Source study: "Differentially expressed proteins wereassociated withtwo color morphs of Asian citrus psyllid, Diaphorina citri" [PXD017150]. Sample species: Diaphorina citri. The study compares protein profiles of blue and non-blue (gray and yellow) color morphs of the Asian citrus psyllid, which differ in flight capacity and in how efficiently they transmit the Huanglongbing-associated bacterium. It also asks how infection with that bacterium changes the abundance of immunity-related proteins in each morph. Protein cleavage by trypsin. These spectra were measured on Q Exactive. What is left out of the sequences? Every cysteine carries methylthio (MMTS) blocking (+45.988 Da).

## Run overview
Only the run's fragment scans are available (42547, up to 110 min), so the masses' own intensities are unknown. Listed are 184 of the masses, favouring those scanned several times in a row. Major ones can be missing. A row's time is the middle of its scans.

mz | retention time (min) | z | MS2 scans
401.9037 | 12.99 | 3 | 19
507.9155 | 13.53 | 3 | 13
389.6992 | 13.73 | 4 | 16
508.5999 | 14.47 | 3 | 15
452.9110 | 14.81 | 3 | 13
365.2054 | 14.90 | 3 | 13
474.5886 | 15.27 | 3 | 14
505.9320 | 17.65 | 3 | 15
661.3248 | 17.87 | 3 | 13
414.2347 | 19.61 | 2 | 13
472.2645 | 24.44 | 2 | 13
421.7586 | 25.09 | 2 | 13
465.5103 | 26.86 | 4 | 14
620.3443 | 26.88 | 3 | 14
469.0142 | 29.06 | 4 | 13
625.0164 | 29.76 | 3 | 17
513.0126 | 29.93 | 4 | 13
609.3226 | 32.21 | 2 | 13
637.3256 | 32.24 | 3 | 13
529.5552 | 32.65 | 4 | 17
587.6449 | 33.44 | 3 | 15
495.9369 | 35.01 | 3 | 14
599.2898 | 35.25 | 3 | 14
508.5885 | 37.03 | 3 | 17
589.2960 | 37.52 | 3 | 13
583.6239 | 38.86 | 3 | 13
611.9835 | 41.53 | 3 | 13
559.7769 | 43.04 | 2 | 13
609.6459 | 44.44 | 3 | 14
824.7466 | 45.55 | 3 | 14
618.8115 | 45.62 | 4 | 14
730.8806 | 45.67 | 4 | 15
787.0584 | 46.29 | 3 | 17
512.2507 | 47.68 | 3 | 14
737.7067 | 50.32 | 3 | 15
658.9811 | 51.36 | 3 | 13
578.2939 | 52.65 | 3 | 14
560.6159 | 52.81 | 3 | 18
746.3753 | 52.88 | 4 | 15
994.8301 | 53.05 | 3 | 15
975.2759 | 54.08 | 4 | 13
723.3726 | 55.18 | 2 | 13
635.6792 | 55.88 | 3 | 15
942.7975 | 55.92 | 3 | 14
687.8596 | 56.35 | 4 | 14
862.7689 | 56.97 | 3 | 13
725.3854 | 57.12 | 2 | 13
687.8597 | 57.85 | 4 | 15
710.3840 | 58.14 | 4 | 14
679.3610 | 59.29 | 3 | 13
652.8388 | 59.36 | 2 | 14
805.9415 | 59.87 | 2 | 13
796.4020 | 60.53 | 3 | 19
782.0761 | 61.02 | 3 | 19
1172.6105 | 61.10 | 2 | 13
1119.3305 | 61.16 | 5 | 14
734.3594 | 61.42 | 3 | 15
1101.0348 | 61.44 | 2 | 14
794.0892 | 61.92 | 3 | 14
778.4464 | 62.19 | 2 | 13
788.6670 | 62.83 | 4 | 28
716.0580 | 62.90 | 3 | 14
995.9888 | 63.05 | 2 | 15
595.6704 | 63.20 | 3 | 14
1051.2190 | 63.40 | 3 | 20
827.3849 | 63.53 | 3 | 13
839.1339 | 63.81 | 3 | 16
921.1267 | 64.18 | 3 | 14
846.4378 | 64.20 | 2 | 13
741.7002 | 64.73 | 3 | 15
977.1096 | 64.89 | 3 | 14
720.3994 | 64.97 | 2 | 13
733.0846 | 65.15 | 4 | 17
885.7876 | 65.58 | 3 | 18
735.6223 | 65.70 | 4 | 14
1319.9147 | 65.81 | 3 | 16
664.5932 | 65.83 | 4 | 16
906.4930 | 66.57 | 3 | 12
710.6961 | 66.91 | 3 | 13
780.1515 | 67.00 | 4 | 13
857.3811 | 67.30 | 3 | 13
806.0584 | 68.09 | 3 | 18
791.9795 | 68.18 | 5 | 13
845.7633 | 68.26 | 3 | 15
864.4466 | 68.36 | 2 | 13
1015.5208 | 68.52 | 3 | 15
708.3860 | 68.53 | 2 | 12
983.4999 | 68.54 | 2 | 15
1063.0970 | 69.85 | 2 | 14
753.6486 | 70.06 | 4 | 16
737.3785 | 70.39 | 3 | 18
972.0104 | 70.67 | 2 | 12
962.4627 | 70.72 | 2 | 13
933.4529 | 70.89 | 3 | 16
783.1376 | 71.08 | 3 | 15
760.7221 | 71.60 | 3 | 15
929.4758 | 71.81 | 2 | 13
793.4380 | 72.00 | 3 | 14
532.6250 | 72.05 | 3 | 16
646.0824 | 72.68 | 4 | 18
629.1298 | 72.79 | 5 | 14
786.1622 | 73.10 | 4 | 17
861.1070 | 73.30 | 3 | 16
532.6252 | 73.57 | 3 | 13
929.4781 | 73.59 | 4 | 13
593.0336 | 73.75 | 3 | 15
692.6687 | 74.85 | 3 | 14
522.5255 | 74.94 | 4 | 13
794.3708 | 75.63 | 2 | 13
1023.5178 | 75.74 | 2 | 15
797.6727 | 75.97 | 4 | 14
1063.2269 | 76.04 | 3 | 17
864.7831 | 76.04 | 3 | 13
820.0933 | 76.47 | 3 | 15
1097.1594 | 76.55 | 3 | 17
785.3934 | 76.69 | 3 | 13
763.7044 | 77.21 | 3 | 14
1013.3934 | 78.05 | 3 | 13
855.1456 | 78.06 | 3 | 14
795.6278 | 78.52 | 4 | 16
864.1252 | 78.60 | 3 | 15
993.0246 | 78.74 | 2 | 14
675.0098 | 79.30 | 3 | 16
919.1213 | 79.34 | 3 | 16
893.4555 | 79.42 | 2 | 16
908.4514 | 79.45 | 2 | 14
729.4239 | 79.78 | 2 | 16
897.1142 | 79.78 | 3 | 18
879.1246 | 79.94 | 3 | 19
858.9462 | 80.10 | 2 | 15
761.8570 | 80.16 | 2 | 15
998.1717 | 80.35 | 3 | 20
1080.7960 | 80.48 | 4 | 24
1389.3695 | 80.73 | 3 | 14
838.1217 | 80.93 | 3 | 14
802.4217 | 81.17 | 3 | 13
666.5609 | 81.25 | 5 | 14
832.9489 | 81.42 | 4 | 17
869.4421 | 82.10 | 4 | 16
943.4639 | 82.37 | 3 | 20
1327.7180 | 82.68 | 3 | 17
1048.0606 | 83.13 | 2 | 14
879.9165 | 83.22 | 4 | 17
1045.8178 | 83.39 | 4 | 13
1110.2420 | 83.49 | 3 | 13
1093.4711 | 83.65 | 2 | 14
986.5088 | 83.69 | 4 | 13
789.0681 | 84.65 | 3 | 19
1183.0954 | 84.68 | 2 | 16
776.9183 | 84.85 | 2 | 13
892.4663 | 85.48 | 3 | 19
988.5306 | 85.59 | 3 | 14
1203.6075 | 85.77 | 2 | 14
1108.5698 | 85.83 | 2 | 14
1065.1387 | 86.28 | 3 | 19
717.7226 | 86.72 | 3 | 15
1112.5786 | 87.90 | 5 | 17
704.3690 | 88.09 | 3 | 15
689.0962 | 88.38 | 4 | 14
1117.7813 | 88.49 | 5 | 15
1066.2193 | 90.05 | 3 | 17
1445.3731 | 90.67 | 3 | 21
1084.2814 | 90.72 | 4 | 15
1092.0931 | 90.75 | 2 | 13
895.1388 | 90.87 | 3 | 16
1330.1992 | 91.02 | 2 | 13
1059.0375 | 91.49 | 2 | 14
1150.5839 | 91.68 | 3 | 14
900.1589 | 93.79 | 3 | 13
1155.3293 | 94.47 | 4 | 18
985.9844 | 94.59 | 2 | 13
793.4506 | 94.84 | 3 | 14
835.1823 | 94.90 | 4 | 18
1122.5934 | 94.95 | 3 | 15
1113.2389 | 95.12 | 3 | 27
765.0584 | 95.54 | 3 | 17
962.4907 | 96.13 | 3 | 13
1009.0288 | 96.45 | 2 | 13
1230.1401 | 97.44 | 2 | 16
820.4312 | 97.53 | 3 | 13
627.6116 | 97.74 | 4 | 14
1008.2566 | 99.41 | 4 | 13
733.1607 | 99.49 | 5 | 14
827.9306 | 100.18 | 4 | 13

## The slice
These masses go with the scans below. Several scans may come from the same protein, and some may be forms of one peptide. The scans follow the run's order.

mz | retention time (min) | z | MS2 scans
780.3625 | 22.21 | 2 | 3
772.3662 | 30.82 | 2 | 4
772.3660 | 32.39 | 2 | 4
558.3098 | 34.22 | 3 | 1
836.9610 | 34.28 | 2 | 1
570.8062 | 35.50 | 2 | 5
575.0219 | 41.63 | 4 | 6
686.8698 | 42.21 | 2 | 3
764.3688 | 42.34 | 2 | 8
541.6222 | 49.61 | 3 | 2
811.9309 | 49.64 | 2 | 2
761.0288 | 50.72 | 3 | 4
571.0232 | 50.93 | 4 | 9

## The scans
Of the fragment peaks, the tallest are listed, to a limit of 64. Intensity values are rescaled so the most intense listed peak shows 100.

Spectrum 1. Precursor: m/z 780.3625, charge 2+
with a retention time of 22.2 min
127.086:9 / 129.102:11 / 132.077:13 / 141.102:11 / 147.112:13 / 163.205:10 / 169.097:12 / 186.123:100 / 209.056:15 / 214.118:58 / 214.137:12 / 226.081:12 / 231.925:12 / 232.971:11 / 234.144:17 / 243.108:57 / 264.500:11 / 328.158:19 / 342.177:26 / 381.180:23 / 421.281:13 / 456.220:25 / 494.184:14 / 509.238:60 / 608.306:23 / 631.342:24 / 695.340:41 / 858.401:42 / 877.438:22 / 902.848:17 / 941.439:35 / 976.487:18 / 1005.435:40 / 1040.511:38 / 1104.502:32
Fragment ions: 129.102: y1-H2O | 147.112: y1 | 186.123: a2 | 214.118: b2 | 234.144: y2 | 243.108: internal NQ | 328.158: b3 | 342.177: internal VNQ | 381.180: y3 | 456.220: b4 | 509.238: y5 | 608.306: y6 | 631.342: y7-CH4SO | 695.340: y7 | 858.401: y8 | 941.439: y9-CH4SO | 1005.435: y9 | 1040.511: y10-CH4SO | 1104.502: y10
Top candidate: NVNQVM(ox)YSVGAM(ox)SK
Estimated confidence: near certain
Source protein: a variant or close relative of Myosin heavy chain, muscle-like isoform X2 (LOC103524328, A0A3Q0JLG5)

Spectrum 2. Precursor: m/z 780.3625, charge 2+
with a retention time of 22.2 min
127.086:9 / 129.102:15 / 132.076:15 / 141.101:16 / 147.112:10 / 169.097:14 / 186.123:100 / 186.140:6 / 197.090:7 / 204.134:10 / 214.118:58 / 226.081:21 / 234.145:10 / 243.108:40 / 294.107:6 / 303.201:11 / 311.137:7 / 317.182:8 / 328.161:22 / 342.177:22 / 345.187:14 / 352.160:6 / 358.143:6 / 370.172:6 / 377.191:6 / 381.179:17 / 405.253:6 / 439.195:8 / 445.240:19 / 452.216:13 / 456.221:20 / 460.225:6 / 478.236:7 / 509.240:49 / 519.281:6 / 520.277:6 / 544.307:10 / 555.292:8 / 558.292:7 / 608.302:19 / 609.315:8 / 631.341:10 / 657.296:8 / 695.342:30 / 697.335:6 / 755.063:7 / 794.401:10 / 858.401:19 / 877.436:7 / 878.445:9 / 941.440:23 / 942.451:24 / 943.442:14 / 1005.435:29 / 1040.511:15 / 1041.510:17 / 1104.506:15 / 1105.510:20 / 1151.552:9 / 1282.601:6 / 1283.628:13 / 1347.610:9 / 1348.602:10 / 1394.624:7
Same precursor as scan 1 and at about the same time. Shared peaks include scan 1's y2, y3, y5, y6, y7, y8, y9 and y10.
Fragment ions: 129.102: y1-H2O | 147.112: y1 | 186.123: a2 | 197.090: b2-NH3 | 214.118: b2 | 234.145: y2 | 243.108: internal NQ | 311.137: b3-NH3 | 317.182: y3-CH4SO | 328.161: b3 | 342.177: internal VNQ | 381.179: y3 | 439.195: b4-NH3 | 445.240: y5-CH4SO | 452.216: y4 | 456.221: b4 | 509.240: y5 | 544.307: y6-CH4SO | 555.292: b5 | 608.302: y6 | 631.341: y7-CH4SO | 695.342: y7 | 794.401: y8-CH4SO | 858.401: y8 | 941.440: y9-CH4SO | 942.451: y9-CH4SO M+1 | 1005.435: y9 | 1040.511: y10-CH4SO | 1041.510: y10-CH4SO M+1 | 1104.506: y10 | 1105.510: y10 M+1 | 1282.601: y12-CH4SO
Top candidate: NVNQVM(ox)YSVGAM(ox)SK
Estimated confidence: near certain
Source protein: a variant or close relative of Myosin heavy chain, muscle-like isoform X2 (LOC103524328, A0A3Q0JLG5)

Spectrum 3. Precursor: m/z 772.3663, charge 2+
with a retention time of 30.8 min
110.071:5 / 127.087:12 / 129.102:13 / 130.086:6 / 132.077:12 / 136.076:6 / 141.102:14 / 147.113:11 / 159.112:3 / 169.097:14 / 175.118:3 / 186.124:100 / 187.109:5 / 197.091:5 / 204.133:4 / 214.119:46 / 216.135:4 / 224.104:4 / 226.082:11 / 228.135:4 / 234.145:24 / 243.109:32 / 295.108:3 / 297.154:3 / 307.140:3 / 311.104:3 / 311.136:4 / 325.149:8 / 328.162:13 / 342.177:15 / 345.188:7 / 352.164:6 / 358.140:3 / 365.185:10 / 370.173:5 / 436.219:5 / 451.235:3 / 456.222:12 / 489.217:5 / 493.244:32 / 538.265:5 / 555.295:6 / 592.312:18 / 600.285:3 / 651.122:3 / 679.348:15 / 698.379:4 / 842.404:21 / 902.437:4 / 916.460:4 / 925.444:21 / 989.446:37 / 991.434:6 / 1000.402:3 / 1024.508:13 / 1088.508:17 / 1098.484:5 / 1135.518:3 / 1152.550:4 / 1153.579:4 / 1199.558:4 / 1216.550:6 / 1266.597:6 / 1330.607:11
Relative to scan 1, this peptide measures about 15.99 Da lighter. Shared peaks include scan 1's b2, b3, b4, y1 and y2. Moved by the same mass: that scan's y3 to 365.185, y5 to 493.244, y6 to 592.312, y7 to 679.348, y8 to 842.404.
Fragment ions: 129.102: y1-H2O | 130.086: y1-NH3 | 136.076: immonium Y | 147.113: y1 | 159.112: internal SV-CO | 169.097: internal SV-H2O | 186.124: a2 | 187.109: internal SV | 197.091: b2-NH3 | 214.119: b2 | 216.135: y2-H2O | 228.135: internal QV | 234.145: y2 | 243.109: internal NQ | 311.104: internal M(ox)Y | 311.136: b3-NH3 | 328.162: b3 | 342.177: internal VNQ | 365.185: y3 | 436.219: y4 | 456.222: b4 | 493.244: y5 | 538.265: b5-NH3 | 555.295: b5 | 592.312: y6 | 600.285: y11-NH3++ | 679.348: y7 | 842.404: y8 | 925.444: y9-CH4SO | 989.446: y9 | 1024.508: y10-CH4SO | 1088.508: y10 | 1199.558: y11-NH3 | 1216.550: y11 | 1330.607: y12
Top candidate: NVNQVM(ox)YSVGAMSK
Estimated confidence: near certain
Source protein: a variant or close relative of Myosin heavy chain, muscle-like isoform X2 (LOC103524328, A0A3Q0JLG5)

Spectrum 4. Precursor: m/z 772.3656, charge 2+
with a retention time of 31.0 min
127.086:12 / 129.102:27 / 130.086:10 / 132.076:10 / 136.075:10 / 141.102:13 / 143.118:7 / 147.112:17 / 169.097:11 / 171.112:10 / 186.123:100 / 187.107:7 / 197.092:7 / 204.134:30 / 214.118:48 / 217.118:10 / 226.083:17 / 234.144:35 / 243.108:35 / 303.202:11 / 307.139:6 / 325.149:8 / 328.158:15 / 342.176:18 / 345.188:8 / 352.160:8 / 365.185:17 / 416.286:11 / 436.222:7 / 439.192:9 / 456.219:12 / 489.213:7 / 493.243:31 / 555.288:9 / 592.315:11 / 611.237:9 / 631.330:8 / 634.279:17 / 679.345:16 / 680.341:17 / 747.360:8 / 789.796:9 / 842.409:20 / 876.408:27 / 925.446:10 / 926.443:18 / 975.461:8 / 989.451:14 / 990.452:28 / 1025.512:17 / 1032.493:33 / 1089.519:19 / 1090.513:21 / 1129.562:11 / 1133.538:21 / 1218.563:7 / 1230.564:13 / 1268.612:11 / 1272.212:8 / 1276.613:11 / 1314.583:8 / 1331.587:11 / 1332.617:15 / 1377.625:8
The same precursor as scan 3 and at about the same time. Shared peaks include that scan's y2, y3, y4, y5, y6, y7, y8 and y9.
Fragment ions: 129.102: y1-H2O | 130.086: y1-NH3 | 136.075: immonium Y | 147.112: y1 | 169.097: internal SV-H2O | 186.123: a2 | 187.107: internal SV | 197.092: b2-NH3 | 214.118: b2 | 217.118: y2-NH3 | 234.144: y2 | 243.108: internal NQ | 328.158: b3 | 342.176: internal VNQ | 365.185: y3 | 436.222: y4 | 439.192: b4-NH3 | 456.219: b4 | 489.213: internal NQVM(ox) | 493.243: y5 | 555.288: b5 | 592.315: y6 | 679.345: y7 | 842.409: y8 | 925.446: y9-CH4SO | 989.451: y9 | 1090.513: b10-H2O
Top candidate: NVNQVM(ox)YSVGAMSK
Estimated confidence: near certain
Source protein: a variant or close relative of Myosin heavy chain, muscle-like isoform X2 (LOC103524328, A0A3Q0JLG5)

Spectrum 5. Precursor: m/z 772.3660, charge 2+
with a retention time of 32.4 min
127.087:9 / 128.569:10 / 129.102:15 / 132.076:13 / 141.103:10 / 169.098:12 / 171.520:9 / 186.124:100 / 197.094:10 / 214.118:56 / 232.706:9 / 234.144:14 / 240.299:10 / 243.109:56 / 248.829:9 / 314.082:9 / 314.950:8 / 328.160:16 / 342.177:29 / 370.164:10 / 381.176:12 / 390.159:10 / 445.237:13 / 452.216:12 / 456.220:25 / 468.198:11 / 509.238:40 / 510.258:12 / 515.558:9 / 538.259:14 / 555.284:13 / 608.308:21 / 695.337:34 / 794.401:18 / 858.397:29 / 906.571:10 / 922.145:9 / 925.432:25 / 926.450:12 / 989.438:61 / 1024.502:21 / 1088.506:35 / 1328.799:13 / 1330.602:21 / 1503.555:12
Same precursor as scan 3, but 2 min later. A modification may sit on another residue here, which would move the fragments between the two sites. Recurring here: scan 3's b2, b3, b4, b5, y2, y9, y10 and y12.
Fragment ions: 129.102: y1-H2O | 186.124: a2 | 197.094: b2-NH3 | 214.118: b2 | 234.144: y2 | 243.109: internal NQ | 328.160: b3 | 342.177: internal VNQ | 381.176: y3 | 445.237: y5-CH4SO | 452.216: y4 | 456.220: b4 | 509.238: y5 | 538.259: b5-NH3 | 555.284: b5 | 608.308: y6 | 695.337: y7 | 794.401: y8-CH4SO | 858.397: y8 | 989.438: y9 | 1024.502: y10-CH4SO | 1088.506: y10 | 1330.602: y12
Top candidate: NVNQVMYSVGAM(ox)SK
Estimated confidence: near certain
Source protein: a variant or close relative of Myosin heavy chain, muscle-like isoform X2 (LOC103524328, A0A3Q0JLG5)

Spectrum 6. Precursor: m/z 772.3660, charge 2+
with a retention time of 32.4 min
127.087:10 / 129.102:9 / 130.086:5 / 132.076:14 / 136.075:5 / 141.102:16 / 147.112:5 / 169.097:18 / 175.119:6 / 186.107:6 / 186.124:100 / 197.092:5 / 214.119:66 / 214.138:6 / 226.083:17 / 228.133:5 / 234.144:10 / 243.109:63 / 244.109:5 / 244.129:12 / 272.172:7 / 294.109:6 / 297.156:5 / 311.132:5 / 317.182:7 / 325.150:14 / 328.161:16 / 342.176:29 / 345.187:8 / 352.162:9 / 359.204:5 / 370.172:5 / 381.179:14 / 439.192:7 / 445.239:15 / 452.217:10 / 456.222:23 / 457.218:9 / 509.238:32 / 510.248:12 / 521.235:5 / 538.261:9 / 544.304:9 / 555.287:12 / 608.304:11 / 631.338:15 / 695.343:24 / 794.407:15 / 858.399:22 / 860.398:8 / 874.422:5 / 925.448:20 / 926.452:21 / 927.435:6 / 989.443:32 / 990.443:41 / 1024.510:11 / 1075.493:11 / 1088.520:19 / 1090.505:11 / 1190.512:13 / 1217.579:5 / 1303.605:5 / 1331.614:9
The same precursor as scan 5 and at about the same time. The peaks in common include that scan's y3, y4, y5, y6, y7, y8, y9 and y10.
Fragment ions: 129.102: y1-H2O | 130.086: y1-NH3 | 136.075: immonium Y | 147.112: y1 | 186.124: a2 | 197.092: b2-NH3 | 214.119: b2 | 228.133: internal QV | 234.144: y2 | 243.109: internal NQ | 244.129: internal SVG | 311.132: b3-NH3 | 317.182: y3-CH4SO | 328.161: b3 | 342.176: internal VNQ | 381.179: y3 | 439.192: b4-NH3 | 445.239: y5-CH4SO | 452.217: y4 | 456.222: b4 | 509.238: y5 | 538.261: b5-NH3 | 544.304: y6-CH4SO | 555.287: b5 | 608.304: y6 | 631.338: y7-CH4SO | 695.343: y7 | 794.407: y8-CH4SO | 858.399: y8 | 925.448: y9-CH4SO | 926.452: y9-CH4SO M+1 | 989.443: y9 | 1024.510: y10-CH4SO | 1075.493: b10-NH3 | 1088.520: y10
Top candidate: NVNQVMYSVGAM(ox)SK
Estimated confidence: near certain
Source protein: a variant or close relative of Myosin heavy chain, muscle-like isoform X2 (LOC103524328, A0A3Q0JLG5)

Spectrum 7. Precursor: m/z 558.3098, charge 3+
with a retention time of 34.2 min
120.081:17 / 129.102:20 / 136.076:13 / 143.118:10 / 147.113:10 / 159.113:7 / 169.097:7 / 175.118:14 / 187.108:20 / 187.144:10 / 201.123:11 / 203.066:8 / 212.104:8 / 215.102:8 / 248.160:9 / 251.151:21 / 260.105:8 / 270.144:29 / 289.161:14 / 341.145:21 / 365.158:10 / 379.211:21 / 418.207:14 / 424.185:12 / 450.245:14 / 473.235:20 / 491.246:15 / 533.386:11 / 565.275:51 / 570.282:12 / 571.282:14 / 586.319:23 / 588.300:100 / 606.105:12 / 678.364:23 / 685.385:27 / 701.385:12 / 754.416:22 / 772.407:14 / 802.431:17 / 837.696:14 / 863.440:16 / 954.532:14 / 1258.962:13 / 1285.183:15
Fragment ions: 129.102: y1-H2O | 147.113: y1 | 159.113: internal VS-CO | 169.097: internal VS-H2O | 187.108: internal VS | 201.123: internal VT | 212.104: internal PGG | 248.160: y2 | 270.144: b3-NH3 | 341.145: internal PGGE | 473.235: b5 | 491.246: y5 | 570.282: y6-H2O | 586.319: b6 | 588.300: y6 | 685.385: b7 | 701.385: y7 | 754.416: b8-H2O | 802.431: y8 | 954.532: b10-H2O
Top candidate: GTKGD(me)IVSVTLPGGETK
Estimated confidence: likely
Could also be: GTK(me)GDIVSVTLPGGETK [long shot]
Source protein: a variant or close relative of Myosin heavy chain, muscle-like isoform X2 (LOC103524328, A0A3Q0JLG5)

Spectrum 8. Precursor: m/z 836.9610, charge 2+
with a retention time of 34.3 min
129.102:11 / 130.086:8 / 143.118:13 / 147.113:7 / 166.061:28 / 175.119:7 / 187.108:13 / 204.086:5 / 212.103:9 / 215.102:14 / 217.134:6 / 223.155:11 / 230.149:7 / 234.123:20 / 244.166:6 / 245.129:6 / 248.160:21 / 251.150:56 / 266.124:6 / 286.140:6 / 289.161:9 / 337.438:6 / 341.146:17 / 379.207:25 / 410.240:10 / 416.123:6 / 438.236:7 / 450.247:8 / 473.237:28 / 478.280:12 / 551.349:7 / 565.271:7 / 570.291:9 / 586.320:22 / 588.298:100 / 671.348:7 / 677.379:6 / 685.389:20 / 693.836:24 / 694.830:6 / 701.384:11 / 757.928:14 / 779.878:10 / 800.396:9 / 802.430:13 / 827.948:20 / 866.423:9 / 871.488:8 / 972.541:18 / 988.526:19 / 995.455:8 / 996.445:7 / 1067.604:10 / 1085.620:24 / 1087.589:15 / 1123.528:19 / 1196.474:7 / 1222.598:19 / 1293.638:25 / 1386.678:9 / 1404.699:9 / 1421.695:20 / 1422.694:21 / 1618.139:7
Fragment ions: 129.102: y1-H2O | 130.086: y1-NH3 | 147.113: y1 | 187.108: internal VS | 212.103: internal PGG | 230.149: y2-H2O | 248.160: y2 | 341.146: internal PGGE | 473.237: b5 | 570.291: y6-H2O | 586.320: b6 | 588.298: y6 | 685.389: b7 | 701.384: y7 | 757.928: y15++ | 802.430: y8 | 827.948: parent-H2O++ | 871.488: b9 | 972.541: b10 | 988.526: y10 | 1067.604: b11-H2O | 1085.620: b11 | 1087.589: y11
Top candidate: GTKGD(me)IVSVTLPGGETK
Estimated confidence: likely
Could also be: GTK(me)GDIVSVTLPGGETK [long shot]
Source protein: a variant or close relative of Myosin heavy chain, muscle-like isoform X2 (LOC103524328, A0A3Q0JLG5)

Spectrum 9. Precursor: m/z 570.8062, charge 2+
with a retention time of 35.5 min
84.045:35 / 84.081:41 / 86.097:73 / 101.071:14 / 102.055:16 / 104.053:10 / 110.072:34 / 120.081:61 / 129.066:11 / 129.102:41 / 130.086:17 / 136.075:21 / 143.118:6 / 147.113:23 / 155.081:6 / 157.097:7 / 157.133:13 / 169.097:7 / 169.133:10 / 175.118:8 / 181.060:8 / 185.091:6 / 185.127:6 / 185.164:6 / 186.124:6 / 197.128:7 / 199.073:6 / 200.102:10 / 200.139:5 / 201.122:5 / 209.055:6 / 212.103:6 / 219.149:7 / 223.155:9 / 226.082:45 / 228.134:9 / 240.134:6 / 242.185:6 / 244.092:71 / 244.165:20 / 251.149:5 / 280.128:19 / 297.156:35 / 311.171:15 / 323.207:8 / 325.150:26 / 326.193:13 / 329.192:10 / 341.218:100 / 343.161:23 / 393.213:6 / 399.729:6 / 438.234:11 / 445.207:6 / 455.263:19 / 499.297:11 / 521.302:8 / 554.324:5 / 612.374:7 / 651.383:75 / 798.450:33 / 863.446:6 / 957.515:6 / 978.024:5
Fragment ions: 84.045: immonium E-H2O | 84.081: immonium K-NH3 | 102.055: a1 | 120.081: immonium F | 129.102: y1-H2O | 130.086: y1-NH3 | 147.113: y1 | 169.133: internal PV-CO | 197.128: internal PV | 212.103: internal NP | 226.082: b2-H2O | 244.092: b2 | 244.165: y2 | 311.171: internal PVN | 323.207: y3-H2O | 325.150: b3-H2O | 326.193: y6++ | 341.218: y3 | 343.161: b3 | 399.729: y7++ | 438.234: y4-NH3 | 455.263: y4 | 554.324: y5 | 651.383: y6 | 798.450: y7
Top candidate: ENVFPVNPPK
Estimated confidence: near certain
Source protein: a variant or close relative of Myosin heavy chain, muscle-like isoform X2 (LOC103524328, A0A3Q0JLG5)

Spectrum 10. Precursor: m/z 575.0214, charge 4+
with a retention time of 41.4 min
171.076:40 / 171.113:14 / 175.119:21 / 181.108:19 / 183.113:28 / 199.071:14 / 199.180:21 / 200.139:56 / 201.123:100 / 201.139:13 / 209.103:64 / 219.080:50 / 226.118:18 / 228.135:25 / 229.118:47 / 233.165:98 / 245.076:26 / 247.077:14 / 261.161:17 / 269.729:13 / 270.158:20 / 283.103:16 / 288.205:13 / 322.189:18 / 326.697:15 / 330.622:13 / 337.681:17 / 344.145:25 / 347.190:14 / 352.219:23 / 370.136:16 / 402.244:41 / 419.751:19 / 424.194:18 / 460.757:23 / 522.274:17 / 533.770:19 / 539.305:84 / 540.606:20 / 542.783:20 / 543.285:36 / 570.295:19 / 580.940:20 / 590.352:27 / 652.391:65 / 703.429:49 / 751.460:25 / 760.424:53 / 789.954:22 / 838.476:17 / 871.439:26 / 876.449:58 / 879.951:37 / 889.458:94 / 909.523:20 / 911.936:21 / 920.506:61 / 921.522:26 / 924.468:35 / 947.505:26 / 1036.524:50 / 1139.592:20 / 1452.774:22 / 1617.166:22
Fragment ions: 175.119: y1 | 201.123: a2 | 229.118: b2 | 270.158: y4++ | 288.205: y2 | 326.697: y5++ | 344.145: b3 | 402.244: y3 | 419.751: y7++ | 522.274: y4-NH3 | 539.305: y4 | 652.391: y5 | 751.460: y6 | 838.476: y7 | 879.951: y16-CH4SO++ | 909.523: y8 | 911.936: y16++
Top candidate: VEDMADM(ox)THLNDASVLHNLR
Estimated confidence: likely
Could also be: VEDM(ox)ADMTHLNDASVLHNLR [long shot]
Source protein: a variant or close relative of Myosin heavy chain, muscle-like isoform X2 (LOC103524328, A0A3Q0JLG5)

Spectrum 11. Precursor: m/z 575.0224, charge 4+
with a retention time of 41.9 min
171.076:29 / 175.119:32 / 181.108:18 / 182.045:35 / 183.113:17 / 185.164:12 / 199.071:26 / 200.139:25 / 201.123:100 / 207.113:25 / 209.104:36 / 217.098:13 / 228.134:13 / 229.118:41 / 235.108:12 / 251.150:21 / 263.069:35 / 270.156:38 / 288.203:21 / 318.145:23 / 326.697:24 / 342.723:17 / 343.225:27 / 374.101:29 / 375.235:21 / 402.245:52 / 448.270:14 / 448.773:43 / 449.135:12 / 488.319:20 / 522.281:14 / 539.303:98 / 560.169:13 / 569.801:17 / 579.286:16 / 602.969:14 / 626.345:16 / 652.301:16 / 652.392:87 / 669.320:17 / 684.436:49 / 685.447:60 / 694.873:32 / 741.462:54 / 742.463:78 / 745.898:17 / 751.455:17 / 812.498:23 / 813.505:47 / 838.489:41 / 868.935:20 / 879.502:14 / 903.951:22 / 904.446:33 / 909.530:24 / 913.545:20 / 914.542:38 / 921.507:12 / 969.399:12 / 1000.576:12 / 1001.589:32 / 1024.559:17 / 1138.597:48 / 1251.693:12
Fragment ions: 175.119: y1 | 200.139: internal LN-CO | 201.123: a2 | 228.134: internal LN | 229.118: b2 | 251.150: internal HL | 263.069: internal DM(ox) | 270.156: y4++ | 288.203: y2 | 326.697: y5++ | 402.245: y3 | 449.135: internal DM(ox)AD | 522.281: y4-NH3 | 539.303: y4 | 569.801: y10++ | 579.286: y15+++ | 602.969: y16+++ | 626.345: y11++ | 652.392: y5 | 694.873: y12++ | 751.455: y6 | 838.489: y7 | 903.951: y16++ | 904.446: y16++ M+1 | 909.530: y8 | 1024.559: y9 | 1138.597: y10 | 1251.693: y11
Top candidate: VEDM(ox)ADMTHLNDASVLHNLR
Estimated confidence: likely
Could also be: VEDMADM(ox)THLNDASVLHNLR [long shot]
Source protein: a variant or close relative of Myosin heavy chain, muscle-like isoform X2 (LOC103524328, A0A3Q0JLG5)
Apparently also in the isolation window: FSTAGPVLSIR (2+, m/z 574.33): 235.108: b2 | 375.235: y3 | 488.319: y4 | 684.436: y6 | 741.462: y7 | 812.498: y8 | 913.545: y9 | 1000.576: y10

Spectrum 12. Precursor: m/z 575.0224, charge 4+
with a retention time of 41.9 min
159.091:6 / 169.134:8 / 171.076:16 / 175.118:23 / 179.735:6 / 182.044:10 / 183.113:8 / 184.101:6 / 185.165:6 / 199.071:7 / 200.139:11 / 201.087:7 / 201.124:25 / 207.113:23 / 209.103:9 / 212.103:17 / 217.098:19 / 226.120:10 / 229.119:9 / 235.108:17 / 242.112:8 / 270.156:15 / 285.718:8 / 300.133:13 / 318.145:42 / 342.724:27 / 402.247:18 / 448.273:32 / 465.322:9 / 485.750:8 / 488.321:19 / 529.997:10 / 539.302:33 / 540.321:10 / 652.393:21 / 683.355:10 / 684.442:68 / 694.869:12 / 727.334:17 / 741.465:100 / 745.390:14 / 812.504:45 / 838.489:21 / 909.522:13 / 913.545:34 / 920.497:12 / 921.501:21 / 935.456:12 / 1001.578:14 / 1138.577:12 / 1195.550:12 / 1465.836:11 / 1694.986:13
Fragment ions: 175.118: y1 | 201.124: a2 | 229.119: b2 | 270.156: y4++ | 402.247: y3 | 539.302: y4 | 652.393: y5 | 694.869: y12++ | 745.390: y13++ | 838.489: y7 | 909.522: y8 | 1138.577: y10
Top candidate: VEDMADM(ox)THLNDASVLHNLR
Estimated confidence: toss-up
Could also be: VEDM(ox)ADMTHLNDASVLHNLR [toss-up]
Source protein: a variant or close relative of Myosin heavy chain, muscle-like isoform X2 (LOC103524328, A0A3Q0JLG5)

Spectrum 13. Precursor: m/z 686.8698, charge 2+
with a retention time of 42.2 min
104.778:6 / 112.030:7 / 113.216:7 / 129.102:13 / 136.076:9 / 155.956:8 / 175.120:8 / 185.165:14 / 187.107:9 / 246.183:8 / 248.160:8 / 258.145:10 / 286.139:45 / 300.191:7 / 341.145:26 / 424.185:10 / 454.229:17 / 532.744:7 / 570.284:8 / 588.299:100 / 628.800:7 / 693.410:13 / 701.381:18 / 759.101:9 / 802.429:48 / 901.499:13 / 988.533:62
Fragment ions: 129.102: y1-H2O | 187.107: internal VS | 248.160: y2 | 258.145: a3 | 286.139: b3 | 300.191: internal IVS | 341.145: internal PGGE | 454.229: b5-H2O | 570.284: y6-H2O | 588.299: y6 | 701.381: y7 | 802.429: y8 | 901.499: y9 | 988.533: y10
Top candidate: GDIVSVTLPGGETK
Estimated confidence: near certain
Source protein: a variant or close relative of Myosin heavy chain, muscle-like isoform X2 (LOC103524328, A0A3Q0JLG5)

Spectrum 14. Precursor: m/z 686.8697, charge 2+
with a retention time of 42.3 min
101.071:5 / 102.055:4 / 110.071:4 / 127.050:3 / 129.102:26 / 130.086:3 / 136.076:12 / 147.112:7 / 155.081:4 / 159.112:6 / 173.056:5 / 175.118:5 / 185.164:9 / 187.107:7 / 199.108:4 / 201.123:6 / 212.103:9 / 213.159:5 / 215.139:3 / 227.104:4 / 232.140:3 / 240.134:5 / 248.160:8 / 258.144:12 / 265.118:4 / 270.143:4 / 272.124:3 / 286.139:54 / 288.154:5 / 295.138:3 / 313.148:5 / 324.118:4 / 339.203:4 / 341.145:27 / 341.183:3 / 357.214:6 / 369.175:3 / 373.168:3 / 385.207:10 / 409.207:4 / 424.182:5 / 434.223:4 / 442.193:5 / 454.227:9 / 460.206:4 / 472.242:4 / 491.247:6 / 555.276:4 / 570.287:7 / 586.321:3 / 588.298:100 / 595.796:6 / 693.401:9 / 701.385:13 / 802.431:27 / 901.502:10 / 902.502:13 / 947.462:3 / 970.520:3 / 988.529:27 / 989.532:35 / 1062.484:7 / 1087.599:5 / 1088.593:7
Same precursor as scan 13 and at about the same time. Shared peaks include scan 13's b3, y2, y6, y7, y8, y9 and y10.
Fragment ions: 102.055: immonium E | 129.102: y1-H2O | 130.086: y1-NH3 | 147.112: y1 | 155.081: internal PG | 159.112: internal VS-CO | 173.056: b2 | 185.164: internal IV-CO | 187.107: internal VS | 201.123: internal VT | 212.103: internal PGG | 213.159: internal IV | 215.139: internal TL | 248.160: y2 | 258.144: a3 | 270.143: internal SVT-H2O | 286.139: b3 | 288.154: internal SVT | 341.145: internal PGGE | 357.214: a4 | 385.207: b4 | 434.223: y4 | 442.193: internal PGGET | 454.227: b5-H2O | 472.242: b5 | 491.247: y5 | 570.287: y6-H2O | 588.298: y6 | 701.385: y7 | 802.431: y8 | 901.502: y9 | 970.520: y10-H2O | 988.529: y10 | 1087.599: y11
Top candidate: GDIVSVTLPGGETK
Estimated confidence: near certain
Source protein: a variant or close relative of Myosin heavy chain, muscle-like isoform X2 (LOC103524328, A0A3Q0JLG5)

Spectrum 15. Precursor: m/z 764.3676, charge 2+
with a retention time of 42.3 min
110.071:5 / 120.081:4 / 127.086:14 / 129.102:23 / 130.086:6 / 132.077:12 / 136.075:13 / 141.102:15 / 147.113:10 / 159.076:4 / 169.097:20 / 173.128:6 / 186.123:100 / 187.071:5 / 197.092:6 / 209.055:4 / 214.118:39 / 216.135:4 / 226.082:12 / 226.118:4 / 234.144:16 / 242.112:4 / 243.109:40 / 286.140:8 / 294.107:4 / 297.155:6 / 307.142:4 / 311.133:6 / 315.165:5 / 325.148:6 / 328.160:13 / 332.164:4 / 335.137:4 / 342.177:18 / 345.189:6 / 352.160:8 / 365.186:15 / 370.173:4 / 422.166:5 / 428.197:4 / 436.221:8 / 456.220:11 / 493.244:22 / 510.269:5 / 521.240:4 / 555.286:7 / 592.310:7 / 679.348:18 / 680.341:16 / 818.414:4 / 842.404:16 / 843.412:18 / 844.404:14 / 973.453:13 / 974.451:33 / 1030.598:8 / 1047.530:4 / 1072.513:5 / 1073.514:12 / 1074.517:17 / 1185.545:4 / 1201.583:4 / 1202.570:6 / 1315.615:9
Against scan 4, this peptide measures about 16.00 Da lighter. Recurring here: scan 4's y1, y2, y3, y4, y5, y6, y7 and y8. Shifted by that mass: that scan's y9 to 973.453.
Fragment ions: 129.102: y1-H2O | 130.086: y1-NH3 | 136.075: immonium Y | 147.113: y1 | 186.123: a2 | 197.092: b2-NH3 | 214.118: b2 | 216.135: y2-H2O | 234.144: y2 | 243.109: internal NQ | 311.133: b3-NH3 | 315.165: internal SVGA | 328.160: b3 | 342.177: internal VNQ | 365.186: y3 | 436.221: y4 | 456.220: b4 | 493.244: y5 | 555.286: b5 | 592.310: y6 | 679.348: y7 | 842.404: y8 | 973.453: y9 | 1072.513: y10
Top candidate: NVNQVMYSVGAMSK
Estimated confidence: near certain
Source protein: a variant or close relative of Myosin heavy chain, muscle-like isoform X2 (LOC103524328, A0A3Q0JLG5)

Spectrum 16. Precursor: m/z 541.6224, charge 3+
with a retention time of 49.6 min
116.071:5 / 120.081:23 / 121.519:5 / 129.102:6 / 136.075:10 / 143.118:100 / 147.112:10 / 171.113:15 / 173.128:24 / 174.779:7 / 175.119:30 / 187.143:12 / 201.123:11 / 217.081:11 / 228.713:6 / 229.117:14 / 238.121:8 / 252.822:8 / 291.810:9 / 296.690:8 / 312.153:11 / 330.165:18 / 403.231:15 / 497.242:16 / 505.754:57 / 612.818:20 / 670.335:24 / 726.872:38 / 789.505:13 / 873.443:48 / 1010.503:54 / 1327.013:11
Fragment ions: 143.118: a2 | 171.113: b2 | 175.119: y1 | 201.123: internal ID-CO | 217.081: internal DT | 229.117: internal ID | 312.153: internal IDT-H2O | 330.165: internal IDT | 403.231: y3 | 497.242: y8-NH3++ | 505.754: y8++ | 612.818: y10++ | 670.335: y11++ | 726.872: y12++ | 873.443: y7 | 1010.503: y8
Top candidate: GIIDTIHNENLLDR
Estimated confidence: near certain
Source protein: 4-aminobutyrate aminotransferase, mitochondrial-like (LOC113466068, A0A3Q0IQR6)

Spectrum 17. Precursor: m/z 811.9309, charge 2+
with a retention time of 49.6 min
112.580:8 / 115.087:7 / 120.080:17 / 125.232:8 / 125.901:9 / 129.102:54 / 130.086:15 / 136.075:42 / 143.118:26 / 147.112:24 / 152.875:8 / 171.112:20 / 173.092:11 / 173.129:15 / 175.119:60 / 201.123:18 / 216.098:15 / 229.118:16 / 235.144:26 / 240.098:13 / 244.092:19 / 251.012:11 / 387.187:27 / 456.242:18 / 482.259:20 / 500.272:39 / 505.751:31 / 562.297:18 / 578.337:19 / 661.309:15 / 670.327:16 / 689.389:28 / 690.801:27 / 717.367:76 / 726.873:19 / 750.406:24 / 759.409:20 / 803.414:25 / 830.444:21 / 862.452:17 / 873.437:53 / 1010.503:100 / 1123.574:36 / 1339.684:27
The same neutral mass as scan 16, in a different charge state and at about the same time. The peaks in common include that scan's b2, y1, y7, y8, y8++, y11++ and y12++.
Fragment ions: 143.118: a2 | 171.112: b2 | 175.119: y1 | 201.123: internal ID-CO | 216.098: internal NE-CO | 229.118: internal ID | 244.092: internal NE | 456.242: internal NLLD | 482.259: b5-H2O | 500.272: b5 | 505.751: y8++ | 562.297: y9++ | 670.327: y11++ | 726.873: y12++ | 750.406: b7 | 759.409: y6 | 803.414: parent-NH3++ | 873.437: y7 | 1010.503: y8 | 1123.574: y9 | 1339.684: y11
Top candidate: GIIDTIHNENLLDR
Estimated confidence: near certain
Source protein: 4-aminobutyrate aminotransferase, mitochondrial-like (LOC113466068, A0A3Q0IQR6)

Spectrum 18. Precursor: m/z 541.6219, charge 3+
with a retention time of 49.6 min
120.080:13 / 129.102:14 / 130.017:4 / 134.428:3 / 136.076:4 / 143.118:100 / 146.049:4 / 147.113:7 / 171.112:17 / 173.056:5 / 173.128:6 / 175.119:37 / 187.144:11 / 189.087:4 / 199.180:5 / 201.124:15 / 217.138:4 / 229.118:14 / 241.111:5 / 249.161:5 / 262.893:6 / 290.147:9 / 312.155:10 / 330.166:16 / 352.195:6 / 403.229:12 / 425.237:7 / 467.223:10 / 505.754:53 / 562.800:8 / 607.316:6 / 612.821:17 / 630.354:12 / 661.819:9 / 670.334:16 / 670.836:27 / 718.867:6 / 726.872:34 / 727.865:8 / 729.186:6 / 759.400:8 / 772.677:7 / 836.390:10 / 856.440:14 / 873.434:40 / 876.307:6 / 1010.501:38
Same precursor as scan 16 and at about the same time. Shared peaks include that scan's y1, y3, y7, y8, y8++, y10++, y11++ and y12++.
Fragment ions: 143.118: a2 | 171.112: b2 | 175.119: y1 | 201.124: internal ID-CO | 229.118: internal ID | 290.147: y2 | 312.155: internal IDT-H2O | 330.166: internal IDT | 352.195: internal TIH | 403.229: y3 | 467.223: internal DTIH | 505.754: y8++ | 612.821: y10++ | 630.354: y5 | 661.819: y11-NH3++ | 670.334: y11++ | 726.872: y12++ | 759.400: y6 | 873.434: y7 | 1010.501: y8
Top candidate: GIIDTIHNENLLDR
Estimated confidence: near certain
Source protein: 4-aminobutyrate aminotransferase, mitochondrial-like (LOC113466068, A0A3Q0IQR6)

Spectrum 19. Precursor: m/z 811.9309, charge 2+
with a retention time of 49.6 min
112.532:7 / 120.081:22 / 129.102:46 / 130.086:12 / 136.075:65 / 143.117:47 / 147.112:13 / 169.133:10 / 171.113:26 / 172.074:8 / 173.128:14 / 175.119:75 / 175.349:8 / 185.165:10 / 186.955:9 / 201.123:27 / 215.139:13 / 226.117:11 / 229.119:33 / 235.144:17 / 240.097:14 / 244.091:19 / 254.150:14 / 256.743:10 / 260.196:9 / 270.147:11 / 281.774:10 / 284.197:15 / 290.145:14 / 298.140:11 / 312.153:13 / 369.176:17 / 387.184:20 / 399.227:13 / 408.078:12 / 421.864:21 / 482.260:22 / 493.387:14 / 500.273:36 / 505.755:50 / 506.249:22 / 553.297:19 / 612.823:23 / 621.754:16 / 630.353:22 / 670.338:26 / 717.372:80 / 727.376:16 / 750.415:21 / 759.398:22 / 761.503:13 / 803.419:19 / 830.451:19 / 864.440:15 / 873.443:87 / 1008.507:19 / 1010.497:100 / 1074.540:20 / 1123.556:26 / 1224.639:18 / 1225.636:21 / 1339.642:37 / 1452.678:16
The same precursor as scan 17 and at about the same time. Recurring here: that scan's b5, b7, y1, y6, y7, y8, y8++ and y11++.
Fragment ions: 143.117: a2 | 171.113: b2 | 175.119: y1 | 201.123: internal ID-CO | 215.139: internal TI | 229.119: internal ID | 244.091: internal NE | 284.197: b3 | 290.145: y2 | 399.227: b4 | 482.260: b5-H2O | 500.273: b5 | 505.755: y8++ | 553.297: y9-H2O++ | 612.823: y10++ | 630.353: y5 | 670.338: y11++ | 750.415: b7 | 759.398: y6 | 803.419: parent-NH3++ | 873.443: y7 | 1010.497: y8 | 1224.639: y10 | 1225.636: y10 M+1 | 1339.642: y11
Top candidate: GIIDTIHNENLLDR
Estimated confidence: near certain
Source protein: 4-aminobutyrate aminotransferase, mitochondrial-like (LOC113466068, A0A3Q0IQR6)

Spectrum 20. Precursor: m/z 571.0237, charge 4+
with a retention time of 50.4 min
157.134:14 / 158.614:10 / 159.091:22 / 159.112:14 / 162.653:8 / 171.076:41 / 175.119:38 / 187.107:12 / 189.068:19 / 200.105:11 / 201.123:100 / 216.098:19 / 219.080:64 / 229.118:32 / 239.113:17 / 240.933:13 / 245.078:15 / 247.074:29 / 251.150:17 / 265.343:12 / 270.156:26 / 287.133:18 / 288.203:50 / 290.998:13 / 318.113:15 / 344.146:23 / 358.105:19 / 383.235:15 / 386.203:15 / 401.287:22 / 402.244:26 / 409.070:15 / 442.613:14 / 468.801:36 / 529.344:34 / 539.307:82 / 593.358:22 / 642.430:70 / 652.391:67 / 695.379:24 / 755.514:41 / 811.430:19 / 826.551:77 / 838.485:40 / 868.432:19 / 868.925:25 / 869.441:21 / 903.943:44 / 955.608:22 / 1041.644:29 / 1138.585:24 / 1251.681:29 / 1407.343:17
Fragment ions: 175.119: y1 | 201.123: a2 | 229.118: b2 | 270.156: y4++ | 288.203: y2 | 318.113: internal DMA | 344.146: b3 | 402.244: y3 | 539.307: y4 | 652.391: y5 | 838.485: y7 | 868.432: y15++ | 903.943: y16++ | 1138.585: y10 | 1251.681: y11
Top candidate: VEDMADMTHLNDASVLHNLR
Estimated confidence: near certain
Source protein: a variant or close relative of Myosin heavy chain, muscle-like isoform X2 (LOC103524328, A0A3Q0JLG5)

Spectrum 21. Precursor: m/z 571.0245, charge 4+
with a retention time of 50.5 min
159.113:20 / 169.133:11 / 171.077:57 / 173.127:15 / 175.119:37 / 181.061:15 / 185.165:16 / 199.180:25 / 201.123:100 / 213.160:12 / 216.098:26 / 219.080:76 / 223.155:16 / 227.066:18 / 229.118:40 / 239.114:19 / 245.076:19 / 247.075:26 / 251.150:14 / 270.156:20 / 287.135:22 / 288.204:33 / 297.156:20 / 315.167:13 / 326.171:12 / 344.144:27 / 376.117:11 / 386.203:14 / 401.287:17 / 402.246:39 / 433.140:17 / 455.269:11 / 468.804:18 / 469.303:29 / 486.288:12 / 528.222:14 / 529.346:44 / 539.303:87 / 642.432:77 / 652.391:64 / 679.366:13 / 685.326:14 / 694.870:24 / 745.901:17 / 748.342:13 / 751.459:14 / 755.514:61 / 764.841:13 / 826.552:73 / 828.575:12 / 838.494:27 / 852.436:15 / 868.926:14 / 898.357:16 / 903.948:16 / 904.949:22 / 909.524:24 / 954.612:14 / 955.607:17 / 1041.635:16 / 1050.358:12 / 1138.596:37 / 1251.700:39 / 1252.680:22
Same precursor as scan 20 and at about the same time. Shared peaks include scan 20's y2, y3, y4, y4++, y5, y7, y10 and y16++.
Fragment ions: 175.119: y1 | 201.123: a2 | 229.118: b2 | 270.156: y4++ | 288.204: y2 | 344.144: b3 | 376.117: internal EDM | 402.246: y3 | 433.140: internal DMAD | 455.269: y8++ | 539.303: y4 | 652.391: y5 | 694.870: y12++ | 751.459: y6 | 838.494: y7 | 903.948: y16++ | 909.524: y8 | 1138.596: y10
Top candidate: VEDMADMTHLNDASVLHNLR
Estimated confidence: near certain
Source protein: a variant or close relative of Myosin heavy chain, muscle-like isoform X2 (LOC103524328, A0A3Q0JLG5)

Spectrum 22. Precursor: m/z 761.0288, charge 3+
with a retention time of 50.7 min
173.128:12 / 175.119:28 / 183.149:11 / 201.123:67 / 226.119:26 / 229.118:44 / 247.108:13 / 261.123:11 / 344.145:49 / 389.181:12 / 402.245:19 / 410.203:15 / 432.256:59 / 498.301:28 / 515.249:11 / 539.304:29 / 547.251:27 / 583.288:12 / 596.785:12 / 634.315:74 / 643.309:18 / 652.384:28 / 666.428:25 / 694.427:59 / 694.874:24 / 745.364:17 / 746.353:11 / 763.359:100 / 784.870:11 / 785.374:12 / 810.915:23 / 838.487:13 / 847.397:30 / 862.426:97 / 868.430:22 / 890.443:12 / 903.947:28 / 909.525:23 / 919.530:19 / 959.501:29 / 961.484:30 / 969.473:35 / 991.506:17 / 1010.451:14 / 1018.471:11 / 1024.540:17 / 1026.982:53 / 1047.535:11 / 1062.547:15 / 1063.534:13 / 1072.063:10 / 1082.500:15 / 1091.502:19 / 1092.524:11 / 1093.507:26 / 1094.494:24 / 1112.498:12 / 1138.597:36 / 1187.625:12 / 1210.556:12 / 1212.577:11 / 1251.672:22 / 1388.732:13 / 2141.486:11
Same neutral mass as scan 20, at another charge and at about the same time. The peaks in common include that scan's y3, y4, y5, y7, y10, y11, y15++ and y16++.
Fragment ions: 175.119: y1 | 201.123: a2 | 229.118: b2 | 344.145: b3 | 402.245: y3 | 539.304: y4 | 652.384: y5 | 694.874: y12++ | 810.915: y14++ | 838.487: y7 | 868.430: y15++ | 903.947: y16++ | 909.525: y8 | 969.473: y17++ | 1018.471: y18-NH3++ | 1026.982: y18++ | 1082.500: y19-H2O++ | 1091.502: y19++ | 1138.597: y10 | 1251.672: y11 | 1388.732: y12
Top candidate: VEDMADMTHLNDASVLHNLR
Estimated confidence: near certain
Source protein: a variant or close relative of Myosin heavy chain, muscle-like isoform X2 (LOC103524328, A0A3Q0JLG5)

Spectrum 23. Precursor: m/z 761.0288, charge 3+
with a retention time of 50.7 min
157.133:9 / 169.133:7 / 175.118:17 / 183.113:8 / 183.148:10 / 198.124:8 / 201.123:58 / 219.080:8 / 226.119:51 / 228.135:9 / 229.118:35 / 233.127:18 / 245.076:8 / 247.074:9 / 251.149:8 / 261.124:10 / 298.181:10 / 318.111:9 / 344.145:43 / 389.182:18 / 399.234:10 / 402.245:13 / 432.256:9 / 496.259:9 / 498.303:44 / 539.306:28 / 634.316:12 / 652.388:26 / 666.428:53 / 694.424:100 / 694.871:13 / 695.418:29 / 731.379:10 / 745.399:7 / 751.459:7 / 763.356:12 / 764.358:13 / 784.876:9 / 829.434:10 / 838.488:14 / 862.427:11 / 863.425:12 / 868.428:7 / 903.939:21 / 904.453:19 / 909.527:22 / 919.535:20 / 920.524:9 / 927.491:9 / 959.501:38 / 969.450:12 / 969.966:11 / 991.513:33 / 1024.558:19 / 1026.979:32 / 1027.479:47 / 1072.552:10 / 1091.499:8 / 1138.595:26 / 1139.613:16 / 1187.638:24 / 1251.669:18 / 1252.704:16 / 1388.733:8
The same precursor as scan 22 and at about the same time. Recurring here: scan 22's y10, y11, y12, y12++, y15++, y16++, y18++ and y19++.
Fragment ions: 175.118: y1 | 201.123: a2 | 229.118: b2 | 318.111: internal DMA | 344.145: b3 | 402.245: y3 | 539.306: y4 | 652.388: y5 | 694.871: y12++ | 745.399: y13++ | 751.459: y6 | 838.488: y7 | 868.428: y15++ | 903.939: y16++ | 909.527: y8 | 1024.558: y9 | 1026.979: y18++ | 1027.479: y18++ M+1 | 1091.499: y19++ | 1138.595: y10 | 1251.669: y11 | 1388.733: y12
Top candidate: VEDMADMTHLNDASVLHNLR
Estimated confidence: near certain
Source protein: a variant or close relative of Myosin heavy chain, muscle-like isoform X2 (LOC103524328, A0A3Q0JLG5)

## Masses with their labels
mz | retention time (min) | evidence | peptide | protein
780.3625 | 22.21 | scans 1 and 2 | NVNQVM(ox)YSVGAM(ox)SK | a variant or close relative of Myosin heavy chain, muscle-like isoform X2 (A0A3Q0JLG5)
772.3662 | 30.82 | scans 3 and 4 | NVNQVM(ox)YSVGAMSK | a variant or close relative of Myosin heavy chain, muscle-like isoform X2 (A0A3Q0JLG5)
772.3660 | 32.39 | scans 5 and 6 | NVNQVMYSVGAM(ox)SK | a variant or close relative of Myosin heavy chain, muscle-like isoform X2 (A0A3Q0JLG5)
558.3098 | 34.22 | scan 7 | GTKGD(me)IVSVTLPGGETK (site uncertain) | a variant or close relative of Myosin heavy chain, muscle-like isoform X2 (A0A3Q0JLG5)
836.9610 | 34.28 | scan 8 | GTKGD(me)IVSVTLPGGETK (site uncertain) | a variant or close relative of Myosin heavy chain, muscle-like isoform X2 (A0A3Q0JLG5)
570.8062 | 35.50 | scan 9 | ENVFPVNPPK | a variant or close relative of Myosin heavy chain, muscle-like isoform X2 (A0A3Q0JLG5)
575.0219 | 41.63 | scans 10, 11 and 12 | VEDM(ox)ADMTHLNDASVLHNLR (site uncertain) | a variant or close relative of Myosin heavy chain, muscle-like isoform X2 (A0A3Q0JLG5)
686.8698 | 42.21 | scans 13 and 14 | GDIVSVTLPGGETK | a variant or close relative of Myosin heavy chain, muscle-like isoform X2 (A0A3Q0JLG5)
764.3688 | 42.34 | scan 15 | NVNQVMYSVGAMSK | a variant or close relative of Myosin heavy chain, muscle-like isoform X2 (A0A3Q0JLG5)
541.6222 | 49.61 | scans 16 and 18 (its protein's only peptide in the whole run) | GIIDTIHNENLLDR | 4-aminobutyrate aminotransferase, mitochondrial-like (A0A3Q0IQR6) (rests on one peptide)
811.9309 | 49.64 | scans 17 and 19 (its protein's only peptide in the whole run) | GIIDTIHNENLLDR | 4-aminobutyrate aminotransferase, mitochondrial-like (A0A3Q0IQR6) (rests on one peptide)
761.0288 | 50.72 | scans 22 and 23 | VEDMADMTHLNDASVLHNLR | a variant or close relative of Myosin heavy chain, muscle-like isoform X2 (A0A3Q0JLG5)
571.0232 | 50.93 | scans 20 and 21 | VEDMADMTHLNDASVLHNLR | a variant or close relative of Myosin heavy chain, muscle-like isoform X2 (A0A3Q0JLG5)

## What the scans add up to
- Scans 1, 2, 3, 4, 5, 6, 7, 8, 9, 10, 11, 12, 13, 14, 15, 20, 21, 22 and 23: 5 peptides of Myosin heavy chain, muscle-like isoform X2 (LOC103524328, A0A3Q0JLG5) or of its close relatives.